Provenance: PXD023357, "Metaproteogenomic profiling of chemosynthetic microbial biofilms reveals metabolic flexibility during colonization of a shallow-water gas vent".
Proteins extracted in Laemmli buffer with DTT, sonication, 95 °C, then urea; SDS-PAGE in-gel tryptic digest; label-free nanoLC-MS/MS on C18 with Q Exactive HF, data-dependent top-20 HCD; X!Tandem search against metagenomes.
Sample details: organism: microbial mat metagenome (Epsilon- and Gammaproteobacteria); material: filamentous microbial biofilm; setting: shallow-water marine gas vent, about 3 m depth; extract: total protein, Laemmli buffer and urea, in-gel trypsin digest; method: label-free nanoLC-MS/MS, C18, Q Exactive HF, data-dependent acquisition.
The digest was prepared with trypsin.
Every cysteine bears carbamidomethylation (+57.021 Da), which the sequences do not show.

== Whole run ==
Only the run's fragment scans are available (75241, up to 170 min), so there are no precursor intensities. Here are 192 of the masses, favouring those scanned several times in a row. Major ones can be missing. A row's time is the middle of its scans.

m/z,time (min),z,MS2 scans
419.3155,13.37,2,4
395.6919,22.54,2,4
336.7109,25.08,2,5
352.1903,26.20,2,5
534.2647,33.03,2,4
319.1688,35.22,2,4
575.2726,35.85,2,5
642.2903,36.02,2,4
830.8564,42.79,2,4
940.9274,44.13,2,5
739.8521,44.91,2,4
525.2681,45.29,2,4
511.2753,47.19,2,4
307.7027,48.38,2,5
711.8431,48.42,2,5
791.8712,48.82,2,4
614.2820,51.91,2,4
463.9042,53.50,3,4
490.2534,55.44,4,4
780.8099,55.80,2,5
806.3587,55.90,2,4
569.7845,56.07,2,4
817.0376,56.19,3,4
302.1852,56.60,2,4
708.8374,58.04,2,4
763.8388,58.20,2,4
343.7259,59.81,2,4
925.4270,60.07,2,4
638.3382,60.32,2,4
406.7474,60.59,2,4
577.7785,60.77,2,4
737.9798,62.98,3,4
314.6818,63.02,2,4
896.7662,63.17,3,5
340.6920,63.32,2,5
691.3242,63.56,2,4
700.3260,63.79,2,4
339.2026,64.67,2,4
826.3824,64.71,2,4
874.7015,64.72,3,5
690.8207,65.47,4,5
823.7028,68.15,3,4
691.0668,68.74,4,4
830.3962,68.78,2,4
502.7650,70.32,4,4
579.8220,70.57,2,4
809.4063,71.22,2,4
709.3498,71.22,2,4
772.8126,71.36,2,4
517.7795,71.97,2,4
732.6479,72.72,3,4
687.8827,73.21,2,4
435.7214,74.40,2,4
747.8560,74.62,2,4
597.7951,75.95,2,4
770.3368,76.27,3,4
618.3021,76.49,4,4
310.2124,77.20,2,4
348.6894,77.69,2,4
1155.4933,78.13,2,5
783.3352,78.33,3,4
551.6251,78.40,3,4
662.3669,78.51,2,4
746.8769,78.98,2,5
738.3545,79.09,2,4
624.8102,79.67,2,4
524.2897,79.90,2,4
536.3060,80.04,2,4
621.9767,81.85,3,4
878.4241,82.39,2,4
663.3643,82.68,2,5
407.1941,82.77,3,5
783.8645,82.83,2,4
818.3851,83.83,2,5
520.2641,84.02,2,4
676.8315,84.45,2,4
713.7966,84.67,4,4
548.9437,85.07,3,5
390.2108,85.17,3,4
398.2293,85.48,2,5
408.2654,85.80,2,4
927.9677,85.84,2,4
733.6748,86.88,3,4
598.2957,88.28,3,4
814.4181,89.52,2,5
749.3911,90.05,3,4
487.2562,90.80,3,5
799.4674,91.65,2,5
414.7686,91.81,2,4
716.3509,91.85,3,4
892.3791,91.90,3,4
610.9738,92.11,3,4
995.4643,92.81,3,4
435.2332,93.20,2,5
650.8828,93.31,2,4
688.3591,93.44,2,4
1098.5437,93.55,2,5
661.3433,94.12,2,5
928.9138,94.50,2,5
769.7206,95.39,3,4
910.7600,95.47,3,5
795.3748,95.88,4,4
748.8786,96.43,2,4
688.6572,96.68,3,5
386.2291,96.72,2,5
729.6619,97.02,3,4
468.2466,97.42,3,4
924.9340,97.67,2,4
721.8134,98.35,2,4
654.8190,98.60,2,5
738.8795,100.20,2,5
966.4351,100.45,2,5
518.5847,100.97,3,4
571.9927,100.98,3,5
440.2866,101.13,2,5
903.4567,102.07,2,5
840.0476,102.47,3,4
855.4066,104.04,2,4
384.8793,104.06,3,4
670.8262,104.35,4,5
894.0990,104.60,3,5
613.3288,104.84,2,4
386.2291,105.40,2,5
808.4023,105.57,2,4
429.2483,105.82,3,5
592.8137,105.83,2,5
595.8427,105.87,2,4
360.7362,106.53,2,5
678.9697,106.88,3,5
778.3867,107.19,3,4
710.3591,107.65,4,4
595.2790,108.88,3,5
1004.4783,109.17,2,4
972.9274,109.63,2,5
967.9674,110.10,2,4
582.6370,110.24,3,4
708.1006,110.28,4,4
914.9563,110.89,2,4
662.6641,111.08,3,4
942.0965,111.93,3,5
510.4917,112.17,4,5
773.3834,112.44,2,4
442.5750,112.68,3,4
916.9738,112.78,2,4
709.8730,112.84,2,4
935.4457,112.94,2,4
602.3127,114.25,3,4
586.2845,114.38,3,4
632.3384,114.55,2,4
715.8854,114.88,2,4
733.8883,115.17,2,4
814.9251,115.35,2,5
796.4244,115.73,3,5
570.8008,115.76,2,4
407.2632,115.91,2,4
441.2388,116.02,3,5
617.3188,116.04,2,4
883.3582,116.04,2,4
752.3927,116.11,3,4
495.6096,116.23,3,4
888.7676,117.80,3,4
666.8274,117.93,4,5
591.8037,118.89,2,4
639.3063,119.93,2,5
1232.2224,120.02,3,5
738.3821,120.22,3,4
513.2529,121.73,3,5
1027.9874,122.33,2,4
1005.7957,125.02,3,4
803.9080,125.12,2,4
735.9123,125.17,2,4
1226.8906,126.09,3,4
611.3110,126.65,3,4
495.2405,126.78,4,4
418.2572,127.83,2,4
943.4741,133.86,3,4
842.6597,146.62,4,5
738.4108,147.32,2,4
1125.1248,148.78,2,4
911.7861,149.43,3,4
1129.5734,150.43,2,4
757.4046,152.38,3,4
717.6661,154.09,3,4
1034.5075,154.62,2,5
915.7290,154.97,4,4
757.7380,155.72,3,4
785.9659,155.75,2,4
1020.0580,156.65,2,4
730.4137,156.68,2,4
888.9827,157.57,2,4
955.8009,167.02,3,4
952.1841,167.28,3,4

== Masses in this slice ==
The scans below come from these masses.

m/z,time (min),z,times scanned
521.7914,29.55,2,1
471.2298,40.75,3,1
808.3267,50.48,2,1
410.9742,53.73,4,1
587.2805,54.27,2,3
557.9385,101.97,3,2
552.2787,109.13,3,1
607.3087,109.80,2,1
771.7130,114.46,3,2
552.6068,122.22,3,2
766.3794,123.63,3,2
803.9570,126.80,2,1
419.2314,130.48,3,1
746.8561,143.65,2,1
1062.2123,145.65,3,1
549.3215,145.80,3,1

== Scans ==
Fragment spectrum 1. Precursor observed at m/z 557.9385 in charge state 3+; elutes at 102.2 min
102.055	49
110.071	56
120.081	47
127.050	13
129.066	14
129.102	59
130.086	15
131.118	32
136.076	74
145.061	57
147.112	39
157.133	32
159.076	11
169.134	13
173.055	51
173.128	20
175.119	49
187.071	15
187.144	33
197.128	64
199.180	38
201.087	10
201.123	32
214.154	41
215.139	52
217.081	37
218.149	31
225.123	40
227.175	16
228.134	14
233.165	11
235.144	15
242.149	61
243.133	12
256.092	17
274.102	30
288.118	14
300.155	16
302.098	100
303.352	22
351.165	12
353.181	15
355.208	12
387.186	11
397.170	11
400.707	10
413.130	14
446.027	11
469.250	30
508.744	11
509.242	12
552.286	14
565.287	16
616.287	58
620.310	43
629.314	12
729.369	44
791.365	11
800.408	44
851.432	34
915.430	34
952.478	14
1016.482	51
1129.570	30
Candidate sequences:
  N[+0.9840]GELQITDALM[+15.9949]NHAK	90%
Marked peaks: [(147.112, "y1"), (218.149, "y2"), (355.208, "y3"), (469.250, "y4"), (616.287, "y5"), (729.369, "y6"), (800.408, "y7"), (400.707, "y7^2"), (915.430, "y8"), (1016.482, "y9"), (508.744, "y9^2"), (1129.570, "y10"), (565.287, "y10^2"), (629.314, "y11^2"), (173.055, "b2"), (302.098, "b3"), (129.102, "y1-H2O"), (130.086, "y1-NH3"), (201.123, "y2-NH3"), (552.286, "y5-CH4SO"), (851.432, "y8-CH4SO"), (952.478, "y9-CH4SO"), (620.310, "y11-H2O^2"), (397.170, "b4-H2O"), (145.061, "a2"), (274.102, "a3"), (159.076, "int. GE-CO"), (187.071, "int. GE"), (187.144, "int. IT-CO"), (197.128, "int. IT-H2O"), (214.154, "int. LQ-CO"), (215.139, "int. IT"), (217.081, "int. TD"), (225.123, "int. EL-H2O"), (242.149, "int. LQ"), (243.133, "int. EL"), (288.118, "int. TDA"), (300.155, "int. GEL"), (102.055, "imm. E"), (110.071, "imm. H"), (509.242, "y9^2 13C")]

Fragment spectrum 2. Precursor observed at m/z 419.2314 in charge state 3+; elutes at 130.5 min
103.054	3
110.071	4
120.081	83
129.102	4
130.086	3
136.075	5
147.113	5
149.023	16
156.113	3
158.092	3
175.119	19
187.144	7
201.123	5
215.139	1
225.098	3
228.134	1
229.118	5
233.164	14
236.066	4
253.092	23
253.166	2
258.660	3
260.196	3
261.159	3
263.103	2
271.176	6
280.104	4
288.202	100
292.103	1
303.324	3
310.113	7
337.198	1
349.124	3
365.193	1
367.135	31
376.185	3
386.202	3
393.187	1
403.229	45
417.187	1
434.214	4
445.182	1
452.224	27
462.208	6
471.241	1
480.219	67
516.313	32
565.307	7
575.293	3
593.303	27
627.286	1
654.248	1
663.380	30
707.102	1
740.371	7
Candidate sequences:
  DHGGLIFIDLR	75%
  DHGGIIFIDLR	25%
The I/L forms fit the peaks equally well.
Marked peaks for the first candidate: [(175.119, "y1"), (288.202, "y2"), (403.229, "y3"), (516.313, "y4"), (258.660, "y4^2"), (663.380, "y5"), (253.092, "b2"), (310.113, "b3"), (367.135, "b4"), (480.219, "b5"), (593.303, "b6"), (740.371, "b7"), (158.092, "y1-NH3"), (271.176, "y2-NH3"), (386.202, "y3-NH3"), (292.103, "b3-H2O"), (349.124, "b4-H2O"), (462.208, "b5-H2O"), (575.293, "b6-H2O"), (225.098, "a2"), (452.224, "a5"), (565.307, "a6"), (201.123, "int. ID-CO"), (228.134, "int. GGL"), (229.118, "int. ID"), (233.164, "int. IF-CO"), (261.159, "int. IF"), (365.193, "int. HGGL"), (376.185, "int. FID"), (110.071, "imm. H"), (120.081, "imm. F")]

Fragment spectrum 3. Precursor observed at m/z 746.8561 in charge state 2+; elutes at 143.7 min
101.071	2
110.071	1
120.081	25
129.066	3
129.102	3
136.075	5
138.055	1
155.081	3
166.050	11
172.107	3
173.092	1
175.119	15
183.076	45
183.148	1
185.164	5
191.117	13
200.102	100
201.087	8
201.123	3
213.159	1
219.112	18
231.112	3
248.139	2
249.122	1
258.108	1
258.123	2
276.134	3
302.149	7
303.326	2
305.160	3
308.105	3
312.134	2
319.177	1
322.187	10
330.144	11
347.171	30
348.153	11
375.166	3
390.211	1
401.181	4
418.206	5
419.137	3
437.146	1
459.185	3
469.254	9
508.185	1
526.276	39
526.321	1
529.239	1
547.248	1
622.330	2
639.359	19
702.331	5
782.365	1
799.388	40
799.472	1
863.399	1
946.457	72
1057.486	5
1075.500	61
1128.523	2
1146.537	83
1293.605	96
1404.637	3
Candidate sequences:
  AQFAEFCIGFFR	99%
Marked peaks: [(175.119, "y1"), (322.187, "y2"), (469.254, "y3"), (526.276, "y4"), (639.359, "y5"), (799.388, "y6"), (946.457, "y7"), (1075.500, "y8"), (1146.537, "y9"), (1293.605, "y10"), (200.102, "b2"), (347.171, "b3"), (418.206, "b4"), (547.248, "b5"), (305.160, "y2-NH3"), (622.330, "y5-NH3"), (782.365, "y6-NH3"), (1057.486, "y8-H2O"), (1128.523, "y9-H2O"), (1404.637, "y11-NH3"), (702.331, "y11-H2O^2"), (183.076, "b2-NH3"), (330.144, "b3-NH3"), (401.181, "b4-NH3"), (529.239, "b5-H2O"), (172.107, "a2"), (319.177, "a3"), (390.211, "a4"), (173.092, "int. AE-CO"), (191.117, "int. FA-CO"), (201.087, "int. AE"), (219.112, "int. FA"), (248.139, "int. QF-CO"), (276.134, "int. QF"), (308.105, "int. FC"), (348.153, "int. FAE"), (419.137, "int. EFC-H2O"), (437.146, "int. EFC"), (508.185, "int. AEFC"), (101.071, "imm. Q"), (120.081, "imm. F")]

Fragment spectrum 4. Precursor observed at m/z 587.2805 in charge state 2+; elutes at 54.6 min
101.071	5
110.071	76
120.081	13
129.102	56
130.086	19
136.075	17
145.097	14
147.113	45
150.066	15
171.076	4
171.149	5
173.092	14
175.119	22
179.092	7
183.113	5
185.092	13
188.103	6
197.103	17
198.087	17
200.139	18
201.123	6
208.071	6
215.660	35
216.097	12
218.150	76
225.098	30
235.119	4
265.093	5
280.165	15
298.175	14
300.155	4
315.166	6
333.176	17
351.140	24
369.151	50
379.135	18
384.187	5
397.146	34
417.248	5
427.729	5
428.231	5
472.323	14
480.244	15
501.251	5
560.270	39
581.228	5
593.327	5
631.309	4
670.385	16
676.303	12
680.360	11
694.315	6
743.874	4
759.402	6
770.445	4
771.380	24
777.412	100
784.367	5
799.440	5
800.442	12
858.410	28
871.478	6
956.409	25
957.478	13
Candidate sequences:
  GDSHPSIFDAK	99%
Marked peaks: [(147.113, "y1"), (218.150, "y2"), (333.176, "y3"), (480.244, "y4"), (593.327, "y5"), (680.360, "y6"), (777.412, "y7"), (501.251, "y9^2"), (397.146, "b4"), (581.228, "b6"), (694.315, "b7"), (956.409, "b9"), (129.102, "y1-H2O"), (130.086, "y1-NH3"), (200.139, "y2-H2O"), (201.123, "y2-NH3"), (315.166, "y3-H2O"), (759.402, "y7-H2O"), (379.135, "b4-H2O"), (676.303, "b7-H2O"), (369.151, "a4"), (185.092, "int. PS"), (197.103, "int. SH-CO"), (225.098, "int. SH"), (235.119, "int. HP"), (280.165, "int. PSI-H2O"), (298.175, "int. PSI"), (560.270, "int. PSIFD"), (631.309, "int. PSIFDA"), (110.071, "imm. H"), (120.081, "imm. F")]

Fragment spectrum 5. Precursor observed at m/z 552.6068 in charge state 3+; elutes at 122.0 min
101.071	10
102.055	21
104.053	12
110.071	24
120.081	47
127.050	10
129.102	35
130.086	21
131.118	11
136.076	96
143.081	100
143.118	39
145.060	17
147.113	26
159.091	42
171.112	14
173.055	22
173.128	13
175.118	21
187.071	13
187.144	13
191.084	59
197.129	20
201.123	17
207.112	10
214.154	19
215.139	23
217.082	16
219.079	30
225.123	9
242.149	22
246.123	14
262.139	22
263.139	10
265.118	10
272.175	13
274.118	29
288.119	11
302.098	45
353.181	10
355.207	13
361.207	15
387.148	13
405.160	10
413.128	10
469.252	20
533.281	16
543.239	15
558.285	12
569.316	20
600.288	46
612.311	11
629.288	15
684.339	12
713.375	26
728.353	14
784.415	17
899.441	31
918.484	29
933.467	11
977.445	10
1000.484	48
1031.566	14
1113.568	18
Relative to scan 1, this peptide measures about 16.00 Da lighter. Recurring here: scan 1's b2, b3, y1, y3 and y4. Moved by the same mass: scan 1's y5 to 600.288, y6 to 713.375, y7 to 784.415, y8 to 899.441, y9 to 1000.484.
Candidate sequences:
  N[+0.9840]GELQITDALMNHAK	95%
Marked peaks: [(147.113, "y1"), (355.207, "y3"), (469.252, "y4"), (600.288, "y5"), (713.375, "y6"), (784.415, "y7"), (899.441, "y8"), (1000.484, "y9"), (1113.568, "y10"), (173.055, "b2"), (302.098, "b3"), (543.239, "b5"), (129.102, "y1-H2O"), (130.086, "y1-NH3"), (201.123, "y2-NH3"), (612.311, "y11-H2O^2"), (145.060, "a2"), (288.119, "int. TDA"), (101.071, "imm. Q"), (102.055, "imm. E"), (104.053, "imm. M"), (110.071, "imm. H")]

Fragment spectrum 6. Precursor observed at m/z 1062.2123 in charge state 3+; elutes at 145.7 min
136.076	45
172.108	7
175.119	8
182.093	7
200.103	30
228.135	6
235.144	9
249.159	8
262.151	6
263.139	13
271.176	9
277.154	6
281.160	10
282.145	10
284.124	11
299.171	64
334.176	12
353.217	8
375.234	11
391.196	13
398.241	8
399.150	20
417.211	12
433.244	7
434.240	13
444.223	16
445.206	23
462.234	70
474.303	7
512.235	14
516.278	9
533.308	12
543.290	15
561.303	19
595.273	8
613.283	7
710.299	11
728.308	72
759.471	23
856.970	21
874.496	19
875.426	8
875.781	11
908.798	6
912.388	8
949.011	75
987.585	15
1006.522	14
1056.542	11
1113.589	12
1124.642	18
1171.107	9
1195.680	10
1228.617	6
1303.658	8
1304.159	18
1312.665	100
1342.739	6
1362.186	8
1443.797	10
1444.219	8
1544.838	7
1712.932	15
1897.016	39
Candidate sequences:
  QAVYVPADDLTDPSPATTFAHLDATLVLSR	99%
Marked peaks: [(175.119, "y1"), (262.151, "y2"), (375.234, "y3"), (474.303, "y4"), (759.471, "y7"), (874.496, "y8"), (987.585, "y9"), (1124.642, "y10"), (1195.680, "y11"), (1342.739, "y12"), (1443.797, "y13"), (1544.838, "y14"), (1712.932, "y16"), (856.970, "y16^2"), (1897.016, "y18"), (949.011, "y18^2"), (1006.522, "y19^2"), (1113.589, "y21^2"), (1171.107, "y22^2"), (1228.617, "y23^2"), (1312.665, "y25^2"), (1362.186, "y26^2"), (200.103, "b2"), (299.171, "b3"), (462.234, "b4"), (561.303, "b5"), (1303.658, "y25-H2O^2"), (1304.159, "y25-NH3^2"), (182.093, "b2-H2O"), (281.160, "b3-H2O"), (282.145, "b3-NH3"), (444.223, "b4-H2O"), (445.206, "b4-NH3"), (543.290, "b5-H2O"), (172.108, "a2"), (271.176, "a3"), (434.240, "a4"), (533.308, "a5"), (1056.542, "precursor-NH3^3"), (235.144, "int. VY-CO"), (263.139, "int. VY"), (284.124, "int. PAD"), (334.176, "int. AVY"), (399.150, "int. PADD"), (433.244, "int. AVYV"), (512.235, "int. PADDL"), (613.283, "int. PADDLT"), (136.076, "imm. Y")]

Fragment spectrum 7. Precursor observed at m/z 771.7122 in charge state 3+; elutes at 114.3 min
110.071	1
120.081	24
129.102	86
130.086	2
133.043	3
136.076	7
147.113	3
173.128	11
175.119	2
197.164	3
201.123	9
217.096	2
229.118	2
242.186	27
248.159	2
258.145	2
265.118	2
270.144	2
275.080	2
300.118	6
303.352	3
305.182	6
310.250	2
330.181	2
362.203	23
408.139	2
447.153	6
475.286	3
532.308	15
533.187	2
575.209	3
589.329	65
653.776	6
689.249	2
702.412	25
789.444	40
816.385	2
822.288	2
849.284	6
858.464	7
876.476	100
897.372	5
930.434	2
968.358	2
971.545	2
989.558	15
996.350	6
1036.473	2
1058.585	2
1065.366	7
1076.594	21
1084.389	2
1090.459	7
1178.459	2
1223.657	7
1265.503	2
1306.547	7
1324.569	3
Candidate sequences:
  LKPSDM[+15.9949]QGGCFSISSLGGIGGTK	99%
Marked peaks: [(147.113, "y1"), (248.159, "y2"), (305.182, "y3"), (362.203, "y4"), (475.286, "y5"), (532.308, "y6"), (589.329, "y7"), (702.412, "y8"), (789.444, "y9"), (876.476, "y10"), (989.558, "y11"), (1076.594, "y12"), (1223.657, "y13"), (1036.473, "y21^2"), (242.186, "b2"), (816.385, "b7"), (930.434, "b9"), (1090.459, "b10"), (1324.569, "b12"), (129.102, "y1-H2O"), (130.086, "y1-NH3"), (258.145, "y6-NH3^2"), (858.464, "y10-H2O"), (971.545, "y11-H2O"), (1058.585, "y12-H2O"), (1306.547, "b12-H2O"), (653.776, "b12-H2O^2"), (173.128, "int. SI-CO"), (201.123, "int. SI"), (275.080, "int. GGC"), (300.118, "int. PSD"), (447.153, "int. PSDM[+15.9949]"), (575.209, "int. PSDM[+15.9949]Q"), (120.081, "imm. F"), (133.043, "imm. C(cam)")]

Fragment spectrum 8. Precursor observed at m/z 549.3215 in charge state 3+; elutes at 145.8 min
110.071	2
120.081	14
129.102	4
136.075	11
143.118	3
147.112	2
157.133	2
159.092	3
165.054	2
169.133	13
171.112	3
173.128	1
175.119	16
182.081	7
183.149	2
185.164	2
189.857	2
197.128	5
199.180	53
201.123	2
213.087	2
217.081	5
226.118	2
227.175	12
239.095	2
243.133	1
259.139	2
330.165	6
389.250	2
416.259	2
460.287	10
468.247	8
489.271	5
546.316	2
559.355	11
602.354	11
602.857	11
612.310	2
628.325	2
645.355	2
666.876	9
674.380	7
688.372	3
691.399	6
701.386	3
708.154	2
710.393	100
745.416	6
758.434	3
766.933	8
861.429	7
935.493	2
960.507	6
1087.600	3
Candidate sequences:
  LISEIIPLADVAITR with a sodium ion in place of a proton (+21.982 Da); the site is not settled	90%
Marked peaks: [(175.119, "y1"), (389.250, "y3"), (460.287, "y4"), (559.355, "y5"), (674.380, "y6"), (745.416, "y7"), (666.876, "y12^2"), (710.393, "y13^2"), (766.933, "y14^2"), (227.175, "b2"), (691.399, "b6"), (1087.600, "b10"), (259.139, "y2-NH3"), (701.386, "y13-H2O^2"), (199.180, "a2"), (143.118, "int. VA-CO"), (171.112, "int. VA"), (173.128, "int. IS-CO"), (201.123, "int. IS")]

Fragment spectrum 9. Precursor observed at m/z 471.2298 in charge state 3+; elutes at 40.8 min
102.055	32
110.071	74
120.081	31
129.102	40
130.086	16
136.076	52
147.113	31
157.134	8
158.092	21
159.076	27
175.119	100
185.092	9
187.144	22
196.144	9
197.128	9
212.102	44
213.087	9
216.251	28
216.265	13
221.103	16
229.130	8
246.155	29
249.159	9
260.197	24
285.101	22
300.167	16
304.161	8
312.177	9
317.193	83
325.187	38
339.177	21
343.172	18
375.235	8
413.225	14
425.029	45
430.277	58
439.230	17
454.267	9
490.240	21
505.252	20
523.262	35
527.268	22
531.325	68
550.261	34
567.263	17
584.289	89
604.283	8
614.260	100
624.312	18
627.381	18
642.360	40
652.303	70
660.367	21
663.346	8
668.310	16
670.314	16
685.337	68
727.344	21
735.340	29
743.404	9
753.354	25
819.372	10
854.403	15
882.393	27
Candidate sequences:
  HM[+15.9949]LTDITGNTHR	99%
Marked peaks: [(175.119, "y1"), (312.177, "y2"), (413.225, "y3"), (527.268, "y4"), (584.289, "y5"), (685.337, "y6"), (343.172, "y6^2"), (285.101, "b2"), (614.260, "b5"), (727.344, "b6"), (158.092, "y1-NH3"), (567.263, "y5-NH3"), (668.310, "y6-NH3"), (221.103, "b2-CH4SO"), (550.261, "b5-CH4SO"), (663.346, "b6-CH4SO"), (110.071, "imm. H")]

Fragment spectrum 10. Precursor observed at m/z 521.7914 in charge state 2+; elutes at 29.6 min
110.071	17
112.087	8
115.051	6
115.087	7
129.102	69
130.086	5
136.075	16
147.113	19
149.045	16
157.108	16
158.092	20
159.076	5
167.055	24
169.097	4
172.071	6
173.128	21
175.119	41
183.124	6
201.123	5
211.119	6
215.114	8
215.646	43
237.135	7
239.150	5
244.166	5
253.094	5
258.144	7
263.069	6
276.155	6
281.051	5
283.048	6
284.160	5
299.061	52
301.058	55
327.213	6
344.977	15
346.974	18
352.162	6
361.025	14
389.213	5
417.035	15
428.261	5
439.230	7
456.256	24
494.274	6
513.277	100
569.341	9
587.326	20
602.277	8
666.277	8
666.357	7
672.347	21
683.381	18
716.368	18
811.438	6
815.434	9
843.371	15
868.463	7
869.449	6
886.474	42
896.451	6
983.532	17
Candidate sequences:
  RAVELNQGR	99%
Marked peaks: [(175.119, "y1"), (587.326, "y5"), (716.368, "y6"), (815.434, "y7"), (886.474, "y8"), (327.213, "b3"), (456.256, "b4"), (569.341, "b5"), (683.381, "b6"), (811.438, "b7"), (868.463, "b8"), (157.108, "y1-H2O"), (158.092, "y1-NH3"), (215.114, "y2-NH3"), (869.449, "y8-NH3"), (211.119, "b2-NH3"), (439.230, "b4-NH3"), (666.357, "b6-NH3"), (428.261, "a4"), (513.277, "precursor-NH3^2"), (112.087, "imm. R-NH3")]

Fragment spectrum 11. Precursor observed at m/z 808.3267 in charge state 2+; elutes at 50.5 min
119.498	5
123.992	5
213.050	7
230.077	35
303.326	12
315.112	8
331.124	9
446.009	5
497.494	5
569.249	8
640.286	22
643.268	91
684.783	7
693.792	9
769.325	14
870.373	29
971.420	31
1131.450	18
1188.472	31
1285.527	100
Candidate sequences:
  NDTPGCTTEACSFR	99%
Marked peaks: [(569.249, "y4"), (640.286, "y5"), (769.325, "y6"), (870.373, "y7"), (971.420, "y8"), (1131.450, "y9"), (1188.472, "y10"), (1285.527, "y11"), (643.268, "y11^2"), (693.792, "y12^2"), (230.077, "b2"), (331.124, "b3"), (684.783, "y12-H2O^2"), (213.050, "b2-NH3"), (315.112, "int. PGC")]

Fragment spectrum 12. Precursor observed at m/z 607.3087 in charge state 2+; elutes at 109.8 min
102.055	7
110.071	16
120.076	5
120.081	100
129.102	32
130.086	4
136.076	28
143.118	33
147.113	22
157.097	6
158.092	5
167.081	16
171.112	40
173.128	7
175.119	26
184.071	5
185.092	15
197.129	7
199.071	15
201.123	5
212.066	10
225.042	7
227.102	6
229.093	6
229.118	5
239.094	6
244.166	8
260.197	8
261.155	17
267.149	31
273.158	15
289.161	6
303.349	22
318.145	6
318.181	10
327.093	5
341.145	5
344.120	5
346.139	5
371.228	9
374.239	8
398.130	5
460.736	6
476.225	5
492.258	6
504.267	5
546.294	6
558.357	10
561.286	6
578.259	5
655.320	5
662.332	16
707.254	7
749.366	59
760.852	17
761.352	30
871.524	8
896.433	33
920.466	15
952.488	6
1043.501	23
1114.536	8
Candidate sequences:
  VAFFSTGDELK	99%
Marked peaks: [(147.113, "y1"), (260.197, "y2"), (504.267, "y4"), (561.286, "y5"), (662.332, "y6"), (749.366, "y7"), (896.433, "y8"), (1043.501, "y9"), (1114.536, "y10"), (171.112, "b2"), (318.181, "b3"), (129.102, "y1-H2O"), (130.086, "y1-NH3"), (371.228, "y3-H2O"), (143.118, "a2"), (102.055, "imm. E"), (120.081, "imm. F")]

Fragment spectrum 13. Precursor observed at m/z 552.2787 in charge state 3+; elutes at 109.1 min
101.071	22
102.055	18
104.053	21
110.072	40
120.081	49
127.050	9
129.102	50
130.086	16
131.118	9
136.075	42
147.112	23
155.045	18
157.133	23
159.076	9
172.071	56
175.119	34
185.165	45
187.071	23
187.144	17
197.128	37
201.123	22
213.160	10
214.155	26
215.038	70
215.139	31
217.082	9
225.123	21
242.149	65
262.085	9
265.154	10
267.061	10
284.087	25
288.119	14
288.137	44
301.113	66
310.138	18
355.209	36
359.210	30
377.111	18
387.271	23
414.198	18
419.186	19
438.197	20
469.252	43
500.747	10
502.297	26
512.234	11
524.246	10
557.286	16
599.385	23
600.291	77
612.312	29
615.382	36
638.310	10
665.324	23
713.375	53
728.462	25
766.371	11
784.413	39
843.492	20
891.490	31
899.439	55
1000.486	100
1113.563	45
Relative to scan 5, the neutral mass is about 0.98 Da lighter. Recurring here: that scan's y3, y4, y5, y6, y7, y8, y9 and y10. Moved by the same mass: scan 5's b2 to 172.071, b3 to 301.113.
Candidate sequences:
  NGELQITDALMNHAK	99%
Marked peaks: [(147.112, "y1"), (355.209, "y3"), (469.252, "y4"), (600.291, "y5"), (713.375, "y6"), (784.413, "y7"), (899.439, "y8"), (1000.486, "y9"), (500.747, "y9^2"), (1113.563, "y10"), (557.286, "y10^2"), (172.071, "b2"), (301.113, "b3"), (414.198, "b4"), (129.102, "y1-H2O"), (130.086, "y1-NH3"), (201.123, "y2-NH3"), (612.312, "y11-H2O^2"), (155.045, "b2-NH3"), (284.087, "b3-NH3"), (524.246, "b5-H2O"), (638.310, "b6-NH3"), (159.076, "int. GE-CO"), (187.071, "int. GE"), (187.144, "int. IT-CO"), (197.128, "int. IT-H2O"), (214.155, "int. LQ-CO"), (215.139, "int. IT"), (217.082, "int. TD"), (242.149, "int. LQ"), (288.119, "int. TDA"), (101.071, "imm. Q"), (102.055, "imm. E"), (104.053, "imm. M"), (110.072, "imm. H")]

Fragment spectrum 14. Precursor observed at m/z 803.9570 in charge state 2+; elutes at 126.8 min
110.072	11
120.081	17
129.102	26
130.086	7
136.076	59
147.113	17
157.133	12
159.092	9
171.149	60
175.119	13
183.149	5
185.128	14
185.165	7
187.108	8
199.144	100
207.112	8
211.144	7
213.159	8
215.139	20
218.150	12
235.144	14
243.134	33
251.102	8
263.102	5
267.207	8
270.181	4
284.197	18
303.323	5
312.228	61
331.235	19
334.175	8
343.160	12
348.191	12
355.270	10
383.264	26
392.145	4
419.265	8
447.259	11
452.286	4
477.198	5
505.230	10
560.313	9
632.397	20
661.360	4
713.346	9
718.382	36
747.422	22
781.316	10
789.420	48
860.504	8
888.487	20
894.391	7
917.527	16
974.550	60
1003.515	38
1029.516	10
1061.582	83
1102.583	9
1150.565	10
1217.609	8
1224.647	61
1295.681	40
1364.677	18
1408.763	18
Candidate sequences:
  VVLAYSGGLDTSIIAK	99%
Marked peaks: [(147.113, "y1"), (218.150, "y2"), (331.235, "y3"), (632.397, "y6"), (747.422, "y7"), (917.527, "y9"), (974.550, "y10"), (1061.582, "y11"), (1224.647, "y12"), (1295.681, "y13"), (1408.763, "y14"), (199.144, "b2"), (312.228, "b3"), (383.264, "b4"), (129.102, "y1-H2O"), (130.086, "y1-NH3"), (171.149, "a2"), (355.270, "a4"), (157.133, "int. LA-CO"), (185.128, "int. LA"), (185.165, "int. VL-CO"), (213.159, "int. VL"), (251.102, "int. YS"), (284.197, "int. VLA"), (343.160, "int. GGLD"), (348.191, "int. LAY"), (447.259, "int. VLAY"), (136.076, "imm. Y")]

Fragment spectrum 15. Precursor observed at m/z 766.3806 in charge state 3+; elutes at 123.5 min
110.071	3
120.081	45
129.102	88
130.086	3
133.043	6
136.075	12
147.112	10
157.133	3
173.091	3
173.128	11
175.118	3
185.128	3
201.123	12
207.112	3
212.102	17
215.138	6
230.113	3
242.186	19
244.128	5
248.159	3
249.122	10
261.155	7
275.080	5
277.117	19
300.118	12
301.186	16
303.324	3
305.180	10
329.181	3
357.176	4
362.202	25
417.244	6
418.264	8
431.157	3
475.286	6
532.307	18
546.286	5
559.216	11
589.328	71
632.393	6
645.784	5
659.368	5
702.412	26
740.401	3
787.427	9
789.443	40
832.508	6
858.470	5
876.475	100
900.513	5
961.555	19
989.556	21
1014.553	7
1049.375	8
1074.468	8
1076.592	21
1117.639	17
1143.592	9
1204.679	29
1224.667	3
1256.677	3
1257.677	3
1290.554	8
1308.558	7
Compared with scan 7, this peptide measures about 15.99 Da lighter. The peaks in common include that scan's y5, y6, y7, y8, y9, y10, y11 and y12. Shifted by that mass: that scan's b10 to 1074.468, b12 to 1308.558.
Candidate sequences:
  LKPSDMQGGCFSISSLGGIGGTK	99%
Marked peaks: [(147.112, "y1"), (248.159, "y2"), (305.180, "y3"), (362.202, "y4"), (475.286, "y5"), (532.307, "y6"), (589.328, "y7"), (702.412, "y8"), (789.443, "y9"), (876.475, "y10"), (989.556, "y11"), (1076.592, "y12"), (242.186, "b2"), (1074.468, "b10"), (1308.558, "b12"), (129.102, "y1-H2O"), (130.086, "y1-NH3"), (173.091, "y4-NH3^2"), (858.470, "y10-H2O"), (1290.554, "b12-H2O"), (645.784, "b12-H2O^2"), (173.128, "int. SI-CO"), (201.123, "int. SI"), (275.080, "int. GGC"), (300.118, "int. PSD"), (329.181, "int. IGGT"), (431.157, "int. PSDM"), (559.216, "int. PSDMQ"), (120.081, "imm. F"), (133.043, "imm. C(cam)")]

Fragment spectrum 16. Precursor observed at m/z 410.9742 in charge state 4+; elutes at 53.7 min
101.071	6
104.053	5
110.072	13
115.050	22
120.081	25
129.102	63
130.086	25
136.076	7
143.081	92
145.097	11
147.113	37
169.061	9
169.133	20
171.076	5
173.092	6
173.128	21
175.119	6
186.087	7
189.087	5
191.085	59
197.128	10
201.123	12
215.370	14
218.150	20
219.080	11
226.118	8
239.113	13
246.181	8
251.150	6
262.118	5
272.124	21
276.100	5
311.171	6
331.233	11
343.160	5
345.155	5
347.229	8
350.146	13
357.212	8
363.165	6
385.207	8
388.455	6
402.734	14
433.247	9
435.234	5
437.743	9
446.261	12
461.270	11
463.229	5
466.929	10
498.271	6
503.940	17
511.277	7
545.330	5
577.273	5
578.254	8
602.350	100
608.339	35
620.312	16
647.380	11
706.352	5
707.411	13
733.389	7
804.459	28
Candidate sequences:
  GGQTHLDKPVFNTVK	99%
Marked peaks: [(147.113, "y1"), (246.181, "y2"), (347.229, "y3"), (461.270, "y4"), (608.339, "y5"), (707.411, "y6"), (804.459, "y7"), (402.734, "y7^2"), (433.247, "y11^3"), (466.929, "y12^3"), (115.050, "b2"), (129.102, "y1-H2O"), (130.086, "y1-NH3"), (577.273, "b6-NH3"), (345.155, "int. FNT-H2O"), (357.212, "int. LDK"), (363.165, "int. FNT"), (101.071, "imm. Q"), (110.072, "imm. H"), (120.081, "imm. F")]

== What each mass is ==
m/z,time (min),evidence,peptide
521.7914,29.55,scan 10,RAVELNQGR
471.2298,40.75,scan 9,HM[+15.9949]LTDITGNTHR
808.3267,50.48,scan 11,NDTPGCTTEACSFR
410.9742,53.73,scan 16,GGQTHLDKPVFNTVK
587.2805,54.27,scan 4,GDSHPSIFDAK
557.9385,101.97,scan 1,N[+0.9840]GELQITDALM[+15.9949]NHAK
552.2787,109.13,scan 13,NGELQITDALMNHAK
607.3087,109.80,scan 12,VAFFSTGDELK
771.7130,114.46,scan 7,LKPSDM[+15.9949]QGGCFSISSLGGIGGTK
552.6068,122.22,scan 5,N[+0.9840]GELQITDALMNHAK
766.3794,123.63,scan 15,LKPSDMQGGCFSISSLGGIGGTK
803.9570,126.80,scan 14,VVLAYSGGLDTSIIAK
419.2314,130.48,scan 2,DHGGLIFIDLR (I or L uncertain)
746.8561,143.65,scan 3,AQFAEFCIGFFR
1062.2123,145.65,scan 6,QAVYVPADDLTDPSPATTFAHLDATLVLSR
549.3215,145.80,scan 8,LISEIIPLADVAITR + a sodium ion in place of a proton (+21.982 Da) (site open)